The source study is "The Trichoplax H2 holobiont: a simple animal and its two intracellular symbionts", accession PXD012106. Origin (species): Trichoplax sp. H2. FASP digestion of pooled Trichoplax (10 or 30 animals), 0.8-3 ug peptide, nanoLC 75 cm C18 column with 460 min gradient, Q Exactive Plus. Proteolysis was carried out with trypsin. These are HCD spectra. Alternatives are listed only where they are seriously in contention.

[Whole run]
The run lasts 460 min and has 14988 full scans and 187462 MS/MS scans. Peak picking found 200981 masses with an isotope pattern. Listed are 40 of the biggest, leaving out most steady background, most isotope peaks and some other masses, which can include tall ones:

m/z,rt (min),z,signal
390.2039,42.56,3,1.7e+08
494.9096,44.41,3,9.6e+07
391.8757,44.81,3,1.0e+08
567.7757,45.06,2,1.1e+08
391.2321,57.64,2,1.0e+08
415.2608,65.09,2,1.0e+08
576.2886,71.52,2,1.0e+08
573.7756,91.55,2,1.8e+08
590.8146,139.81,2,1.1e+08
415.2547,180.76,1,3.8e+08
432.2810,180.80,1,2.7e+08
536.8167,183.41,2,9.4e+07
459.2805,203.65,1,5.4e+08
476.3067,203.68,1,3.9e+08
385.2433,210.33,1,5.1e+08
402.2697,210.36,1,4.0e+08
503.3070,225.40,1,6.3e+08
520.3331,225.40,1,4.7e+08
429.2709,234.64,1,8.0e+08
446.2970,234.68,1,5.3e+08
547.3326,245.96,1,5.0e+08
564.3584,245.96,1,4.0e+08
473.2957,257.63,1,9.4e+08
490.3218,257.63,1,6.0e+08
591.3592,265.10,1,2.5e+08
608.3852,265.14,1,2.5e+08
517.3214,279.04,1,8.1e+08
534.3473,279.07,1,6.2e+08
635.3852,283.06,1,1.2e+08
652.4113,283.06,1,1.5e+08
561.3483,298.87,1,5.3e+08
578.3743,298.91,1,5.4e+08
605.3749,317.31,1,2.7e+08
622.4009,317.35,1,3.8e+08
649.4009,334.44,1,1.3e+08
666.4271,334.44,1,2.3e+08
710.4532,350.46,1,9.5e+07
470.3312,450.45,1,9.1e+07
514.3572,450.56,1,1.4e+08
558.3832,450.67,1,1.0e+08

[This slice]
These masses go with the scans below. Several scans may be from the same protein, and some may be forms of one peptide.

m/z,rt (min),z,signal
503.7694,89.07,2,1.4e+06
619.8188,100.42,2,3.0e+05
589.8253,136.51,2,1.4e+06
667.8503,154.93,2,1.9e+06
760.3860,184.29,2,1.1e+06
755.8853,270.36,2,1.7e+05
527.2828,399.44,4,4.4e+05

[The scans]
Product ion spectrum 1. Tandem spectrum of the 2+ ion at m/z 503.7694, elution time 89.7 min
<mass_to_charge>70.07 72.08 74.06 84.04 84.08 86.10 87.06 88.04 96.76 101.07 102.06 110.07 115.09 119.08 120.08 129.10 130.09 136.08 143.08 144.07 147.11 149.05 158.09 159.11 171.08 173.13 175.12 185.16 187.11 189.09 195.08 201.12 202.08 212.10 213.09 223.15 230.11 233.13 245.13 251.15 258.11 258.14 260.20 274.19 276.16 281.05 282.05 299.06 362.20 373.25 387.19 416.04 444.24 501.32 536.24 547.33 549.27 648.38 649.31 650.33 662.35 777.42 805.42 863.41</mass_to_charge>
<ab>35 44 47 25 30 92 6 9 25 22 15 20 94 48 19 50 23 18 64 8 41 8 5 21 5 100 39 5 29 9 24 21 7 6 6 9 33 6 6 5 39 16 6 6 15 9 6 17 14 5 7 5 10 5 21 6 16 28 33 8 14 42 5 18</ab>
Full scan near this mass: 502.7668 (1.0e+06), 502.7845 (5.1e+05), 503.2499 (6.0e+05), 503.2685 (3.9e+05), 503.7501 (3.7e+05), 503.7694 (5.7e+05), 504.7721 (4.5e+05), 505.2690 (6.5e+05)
Fragment annotation: 175.12 is y1 +R, 274.19 is y2 +V, 373.25 is y3 +V, 501.32 is y4 +Q, 648.38 is y5 +F, 777.42 is y6 +E, 230.11 is b2 +TQ, 158.09 is y1-NH3, 444.24 is y7-H2O(2+), 212.10 is b2-H2O, 213.09 is b2-NH3, 74.06 is a1, 72.08 is Imm-V, 84.04 is Imm-E-H2O, 101.07 is Imm-Q, 102.06 is Imm-E, 120.08 is Imm-F
Suggested sequence: TQEFQVVR
Conf.: 0.99
Not ruled out: nothing close
Protein: Phenylalanine--tRNA ligase beta subunit (TRIADDRAFT_50402, B3RZG9, Trichoplax adhaerens)

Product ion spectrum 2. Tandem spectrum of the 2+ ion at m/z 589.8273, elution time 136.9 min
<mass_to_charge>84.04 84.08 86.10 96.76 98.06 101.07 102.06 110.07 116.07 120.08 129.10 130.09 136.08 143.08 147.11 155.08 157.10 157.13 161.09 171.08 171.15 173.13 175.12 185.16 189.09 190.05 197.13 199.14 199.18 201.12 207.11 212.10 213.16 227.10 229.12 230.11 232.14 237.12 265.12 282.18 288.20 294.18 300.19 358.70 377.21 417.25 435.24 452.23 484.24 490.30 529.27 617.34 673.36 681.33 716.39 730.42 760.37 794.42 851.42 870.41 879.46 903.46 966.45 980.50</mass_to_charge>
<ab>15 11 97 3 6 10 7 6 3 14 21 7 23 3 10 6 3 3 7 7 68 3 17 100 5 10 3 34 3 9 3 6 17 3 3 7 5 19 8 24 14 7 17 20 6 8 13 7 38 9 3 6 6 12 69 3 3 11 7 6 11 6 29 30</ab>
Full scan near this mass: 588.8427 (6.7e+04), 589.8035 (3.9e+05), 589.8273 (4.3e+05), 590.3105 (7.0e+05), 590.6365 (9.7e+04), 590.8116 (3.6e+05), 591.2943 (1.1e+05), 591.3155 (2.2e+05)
Fragment annotation: 175.12 is y1 +R, 377.21 is y3 +TT, 490.30 is y4 +L, 716.39 is y6 +PE, 358.70 is y6(2+), 879.46 is y7 +Y, 980.50 is y8 +T, 199.14 is b2 +VV, 300.19 is b3 +T, 282.18 is b3-H2O, 171.15 is a2, 173.13 is internal VT-CO, 201.12 is internal VT, 227.10 is internal PE, 237.12 is internal TY-CO, 265.12 is internal TY, 84.04 is Imm-E-H2O, 86.10 is Imm-L/I, 102.06 is Imm-E, 136.08 is Imm-Y
Suggested sequence: VVTYPELTTR
Conf.: 0.99
Not ruled out: nothing close
Protein: Phenylalanine--tRNA ligase beta subunit (TRIADDRAFT_50402, B3RZG9, Trichoplax adhaerens)

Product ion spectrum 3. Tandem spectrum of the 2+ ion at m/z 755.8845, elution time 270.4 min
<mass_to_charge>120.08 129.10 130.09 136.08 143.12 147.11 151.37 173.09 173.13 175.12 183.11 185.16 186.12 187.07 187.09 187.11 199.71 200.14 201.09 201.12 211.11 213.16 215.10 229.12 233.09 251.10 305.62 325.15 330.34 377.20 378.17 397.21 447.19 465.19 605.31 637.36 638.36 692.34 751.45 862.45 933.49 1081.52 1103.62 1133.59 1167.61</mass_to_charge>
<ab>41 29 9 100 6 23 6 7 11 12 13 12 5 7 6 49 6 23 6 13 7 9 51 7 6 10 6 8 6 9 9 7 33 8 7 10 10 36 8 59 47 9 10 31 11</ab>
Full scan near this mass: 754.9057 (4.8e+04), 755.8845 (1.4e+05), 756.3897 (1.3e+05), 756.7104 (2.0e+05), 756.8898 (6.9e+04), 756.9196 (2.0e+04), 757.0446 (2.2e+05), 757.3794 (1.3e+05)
Fragment annotation: 147.11 is y1 +K, 377.20 is y3 +TE, 605.31 is y5 +LD, 692.34 is y6 +S, 862.45 is y8 +GI, 933.49 is y9 +A, 1133.59 is y11 +SL, 215.10 is b2 +DV, 378.17 is b3 +Y, 465.19 is b4 +S, 129.10 is y1-H2O, 130.09 is y1-NH3, 447.19 is b4-H2O, 187.11 is a2, 173.13 is internal SL-CO, 183.11 is internal SL-H2O, 201.12 is internal SL, 229.12 is internal LD, 233.09 is internal YS-H2O, 251.10 is internal YS, 136.08 is Imm-Y
Suggested sequence: DVYSLAGISLDTEK
Conf.: 0.99
Not ruled out: nothing close
Protein: Phenylalanine--tRNA ligase beta subunit (TRIADDRAFT_50402, B3RZG9, Trichoplax adhaerens)

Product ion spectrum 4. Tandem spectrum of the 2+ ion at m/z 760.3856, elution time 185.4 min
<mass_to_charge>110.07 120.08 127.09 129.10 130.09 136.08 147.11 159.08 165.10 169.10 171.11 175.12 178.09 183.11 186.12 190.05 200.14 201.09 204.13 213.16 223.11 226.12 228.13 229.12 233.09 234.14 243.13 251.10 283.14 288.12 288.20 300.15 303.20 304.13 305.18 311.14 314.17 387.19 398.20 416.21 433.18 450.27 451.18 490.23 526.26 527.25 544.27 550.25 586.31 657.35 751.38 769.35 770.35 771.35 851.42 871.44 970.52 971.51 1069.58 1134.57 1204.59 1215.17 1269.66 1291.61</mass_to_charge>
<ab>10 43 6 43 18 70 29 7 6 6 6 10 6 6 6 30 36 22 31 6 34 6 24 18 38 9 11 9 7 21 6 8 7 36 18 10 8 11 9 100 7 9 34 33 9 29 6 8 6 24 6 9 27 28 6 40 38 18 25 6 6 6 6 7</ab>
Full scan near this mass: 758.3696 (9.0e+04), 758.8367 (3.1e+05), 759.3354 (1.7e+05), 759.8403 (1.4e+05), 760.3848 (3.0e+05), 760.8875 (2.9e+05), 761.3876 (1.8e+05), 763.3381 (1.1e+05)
Fragment annotation: 147.11 is y1 +K, 204.13 is y2 +G, 416.21 is y4 +PD, 544.27 is y5 +Q, 657.35 is y6 +I, 871.44 is y8 +DV, 970.52 is y9 +V, 1069.58 is y10 +V, 1269.66 is y12 +AE, 251.10 is b2 +YS, 451.18 is b4 +AE, 550.25 is b5 +V, 129.10 is y1-H2O, 130.09 is y1-NH3, 186.12 is y2-H2O, 398.20 is y4-H2O, 526.26 is y5-H2O, 527.25 is y5-NH3, 233.09 is b2-H2O, 304.13 is b3-H2O, 433.18 is b4-H2O, 223.11 is a2, 751.38 is precursor-H2O(2+), 159.08 is internal SA, 201.09 is internal AE, 213.16 is internal VI, 226.12 is internal QP, 229.12 is internal EV, 288.12 is internal SAE, 300.15 is internal AEV, 314.17 is internal VVD, 387.19 is internal SAEV, 136.08 is Imm-Y
Suggested sequence: YSAEVVDVIQPDGK
Conf.: 0.99
Not ruled out: nothing close
Protein: Phenylalanine--tRNA ligase beta subunit (TRIADDRAFT_50402, B3RZG9, Trichoplax adhaerens)

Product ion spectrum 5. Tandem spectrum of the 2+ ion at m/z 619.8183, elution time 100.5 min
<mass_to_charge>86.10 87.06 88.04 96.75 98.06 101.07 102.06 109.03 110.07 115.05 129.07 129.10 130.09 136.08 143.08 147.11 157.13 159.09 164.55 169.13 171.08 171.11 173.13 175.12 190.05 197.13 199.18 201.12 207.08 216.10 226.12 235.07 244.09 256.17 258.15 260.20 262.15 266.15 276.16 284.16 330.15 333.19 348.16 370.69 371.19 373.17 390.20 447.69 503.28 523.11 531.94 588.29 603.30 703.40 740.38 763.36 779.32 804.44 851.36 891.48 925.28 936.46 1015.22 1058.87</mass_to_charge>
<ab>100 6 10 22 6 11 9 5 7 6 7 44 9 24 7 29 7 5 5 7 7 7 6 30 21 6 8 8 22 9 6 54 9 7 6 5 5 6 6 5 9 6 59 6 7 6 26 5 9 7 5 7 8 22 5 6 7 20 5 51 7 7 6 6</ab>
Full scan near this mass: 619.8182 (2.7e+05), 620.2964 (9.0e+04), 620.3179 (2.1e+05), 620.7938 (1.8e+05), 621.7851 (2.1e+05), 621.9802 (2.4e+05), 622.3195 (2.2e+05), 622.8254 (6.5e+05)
Fragment annotation: 147.11 is y1 +K, 276.16 is y2 +E, 390.20 is y3 +N, 503.28 is y4 +I, 703.40 is y6 +TV, 804.44 is y7 +T, 891.48 is y8 +S, 235.07 is b2 +M[+15.9949]S, 348.16 is b3 +L, 129.10 is y1-H2O, 130.09 is y1-NH3, 258.15 is y2-H2O, 373.17 is y3-NH3, 171.08 is b2-CH4SO, 284.16 is b3-CH4SO, 330.15 is b3-H2O, 371.19 is b4-CH4SO, 207.08 is a2, 173.13 is internal SL-CO, 201.12 is internal SL, 216.10 is internal NE-CO, 244.09 is internal NE, 86.10 is Imm-L/I, 87.06 is Imm-N, 102.06 is Imm-E
Suggested sequence: M[+15.9949]SLSTTVINEK
Conf.: 0.99
Not ruled out: nothing close
Protein: Phenylalanine--tRNA ligase beta subunit (TRIADDRAFT_50402, B3RZG9, Trichoplax adhaerens)

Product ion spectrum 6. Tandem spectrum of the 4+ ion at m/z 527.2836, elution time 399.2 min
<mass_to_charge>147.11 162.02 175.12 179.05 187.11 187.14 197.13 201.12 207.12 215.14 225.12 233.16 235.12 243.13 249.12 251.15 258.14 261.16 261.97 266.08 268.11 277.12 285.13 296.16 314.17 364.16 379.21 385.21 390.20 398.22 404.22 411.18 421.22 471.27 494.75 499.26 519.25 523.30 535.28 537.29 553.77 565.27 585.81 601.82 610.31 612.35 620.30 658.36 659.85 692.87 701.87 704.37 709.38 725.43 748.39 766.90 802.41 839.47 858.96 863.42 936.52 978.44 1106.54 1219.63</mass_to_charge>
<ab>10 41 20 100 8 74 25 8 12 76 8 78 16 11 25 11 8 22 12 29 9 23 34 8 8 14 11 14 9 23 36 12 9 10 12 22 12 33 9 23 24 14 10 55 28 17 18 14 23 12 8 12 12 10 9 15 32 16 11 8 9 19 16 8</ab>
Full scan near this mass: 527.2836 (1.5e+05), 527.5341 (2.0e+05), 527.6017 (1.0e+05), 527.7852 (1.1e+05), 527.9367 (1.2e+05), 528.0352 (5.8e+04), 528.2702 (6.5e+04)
Fragment annotation: 175.12 is y1 +R, 404.22 is y4 +TGA, 519.25 is y5 +D, 620.30 is y6 +T, 748.39 is y7 +K, 863.42 is y8 +D, 978.44 is y9 +D, 1106.54 is y10 +K, 553.77 is y10(2+), 1219.63 is y11 +I, 610.31 is y11(2+), 659.85 is y12(2+) +V, 709.38 is y13(2+) +V, 766.90 is y14(2+) +D, 802.41 is y15(2+) +A, 535.28 is y15(3+), 858.96 is y16(2+) +I, 261.16 is b2 +LF, 390.20 is b3 +E, 233.16 is a2, 296.16 is internal EIA-H2O, 314.17 is internal EIA, 385.21 is internal ADVV
Suggested sequence: LFEIADVVIKDDKTDTGAR
Conf.: 0.99
Not ruled out: nothing close
Protein: Phenylalanine--tRNA ligase beta subunit (TRIADDRAFT_50402, B3RZG9, Trichoplax adhaerens)
Apparently also in the isolation window: TLFHILNPHELSC[+57.0215] [z=3] - 179.05 is y1, 215.14 is b2, 266.08 is y2, 499.26 is b4, 612.35 is b5, 725.43 is b6, 839.47 is b7, 936.52 is b8

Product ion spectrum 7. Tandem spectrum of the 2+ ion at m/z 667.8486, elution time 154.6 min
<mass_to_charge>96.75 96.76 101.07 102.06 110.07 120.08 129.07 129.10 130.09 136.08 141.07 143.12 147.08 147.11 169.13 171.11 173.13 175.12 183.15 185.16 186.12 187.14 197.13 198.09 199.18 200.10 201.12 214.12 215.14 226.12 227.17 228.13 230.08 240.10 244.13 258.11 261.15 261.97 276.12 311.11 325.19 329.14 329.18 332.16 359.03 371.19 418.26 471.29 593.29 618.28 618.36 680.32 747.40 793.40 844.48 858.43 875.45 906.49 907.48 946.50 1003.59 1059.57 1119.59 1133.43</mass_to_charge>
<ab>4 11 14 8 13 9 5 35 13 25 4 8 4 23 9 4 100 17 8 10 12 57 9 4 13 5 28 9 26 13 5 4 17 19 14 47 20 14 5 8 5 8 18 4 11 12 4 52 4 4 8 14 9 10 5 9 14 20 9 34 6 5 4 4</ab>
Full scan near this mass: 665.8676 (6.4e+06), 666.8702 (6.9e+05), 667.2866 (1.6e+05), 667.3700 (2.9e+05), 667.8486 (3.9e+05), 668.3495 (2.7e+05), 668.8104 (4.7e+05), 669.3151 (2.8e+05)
Fragment annotation: 147.11 is y1 +K, 261.15 is y2 +N, 471.29 is y4 +PI, 618.36 is y5 +F, 747.40 is y6 +E, 946.50 is y8 +AQ, 1059.57 is y9 +I, 276.12 is b3 +SST, 129.10 is y1-H2O, 130.09 is y1-NH3, 244.13 is y2-NH3, 858.43 is y7-NH3, 258.11 is b3-H2O, 371.19 is b4-H2O, 147.08 is a2, 325.19 is internal PIN, 329.14 is internal AQE, 101.07 is Imm-Q, 102.06 is Imm-E, 120.08 is Imm-F
Suggested sequence: SSTIAQEFPINK
Conf.: 0.99
Not ruled out: nothing close
Protein: Phenylalanine--tRNA ligase beta subunit (TRIADDRAFT_50402, B3RZG9, Trichoplax adhaerens)

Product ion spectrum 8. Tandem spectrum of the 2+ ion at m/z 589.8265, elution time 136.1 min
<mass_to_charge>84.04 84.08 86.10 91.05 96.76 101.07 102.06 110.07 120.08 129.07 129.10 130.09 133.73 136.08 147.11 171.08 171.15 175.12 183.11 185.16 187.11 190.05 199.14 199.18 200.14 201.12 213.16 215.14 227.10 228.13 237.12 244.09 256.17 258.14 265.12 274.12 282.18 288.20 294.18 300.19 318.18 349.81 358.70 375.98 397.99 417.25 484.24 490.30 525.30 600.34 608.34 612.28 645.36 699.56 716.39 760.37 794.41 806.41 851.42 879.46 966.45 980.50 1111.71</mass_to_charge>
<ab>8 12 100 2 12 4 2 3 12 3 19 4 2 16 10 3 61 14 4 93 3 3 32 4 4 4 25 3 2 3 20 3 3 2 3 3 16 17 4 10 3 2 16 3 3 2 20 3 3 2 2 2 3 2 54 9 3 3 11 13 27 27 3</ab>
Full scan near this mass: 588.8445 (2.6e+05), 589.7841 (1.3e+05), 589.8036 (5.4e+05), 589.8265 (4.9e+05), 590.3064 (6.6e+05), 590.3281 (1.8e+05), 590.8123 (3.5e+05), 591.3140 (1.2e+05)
The same precursor as scan 2. The peaks in common include that scan's b2, b3, y1, y4, y6, y6(2+), y7 and y8.
Fragment annotation: 175.12 is y1 +R, 490.30 is y4 +LTT, 716.39 is y6 +PE, 358.70 is y6(2+), 879.46 is y7 +Y, 980.50 is y8 +T, 199.14 is b2 +VV, 300.19 is b3 +T, 282.18 is b3-H2O, 171.15 is a2, 183.11 is internal VT-H2O, 201.12 is internal VT, 215.14 is internal LT, 227.10 is internal PE, 237.12 is internal TY-CO, 265.12 is internal TY, 84.04 is Imm-E-H2O, 86.10 is Imm-L/I, 102.06 is Imm-E, 136.08 is Imm-Y
Suggested sequence: VVTYPELTTR
Conf.: 0.95
Not ruled out: nothing close
Protein: Phenylalanine--tRNA ligase beta subunit (TRIADDRAFT_50402, B3RZG9, Trichoplax adhaerens)

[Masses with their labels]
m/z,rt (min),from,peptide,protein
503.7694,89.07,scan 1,TQEFQVVR,Phenylalanine--tRNA ligase beta subunit (B3RZG9)
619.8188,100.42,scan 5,M[+15.9949]SLSTTVINEK,Phenylalanine--tRNA ligase beta subunit (B3RZG9)
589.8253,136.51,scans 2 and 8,VVTYPELTTR,Phenylalanine--tRNA ligase beta subunit (B3RZG9)
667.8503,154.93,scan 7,SSTIAQEFPINK,Phenylalanine--tRNA ligase beta subunit (B3RZG9)
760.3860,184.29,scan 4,YSAEVVDVIQPDGK,Phenylalanine--tRNA ligase beta subunit (B3RZG9)
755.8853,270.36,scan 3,DVYSLAGISLDTEK,Phenylalanine--tRNA ligase beta subunit (B3RZG9)
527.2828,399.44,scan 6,LFEIADVVIKDDKTDTGAR,Phenylalanine--tRNA ligase beta subunit (B3RZG9)

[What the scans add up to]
- Scans 1, 2, 3, 4, 5, 6, 7 and 8: 7 peptides of Phenylalanine--tRNA ligase beta subunit (TRIADDRAFT_50402, B3RZG9, Trichoplax adhaerens). These scans cover residues 234-257, 265-278, 286-296, 327-338, 387-394 and 417-435 of its 532 residues.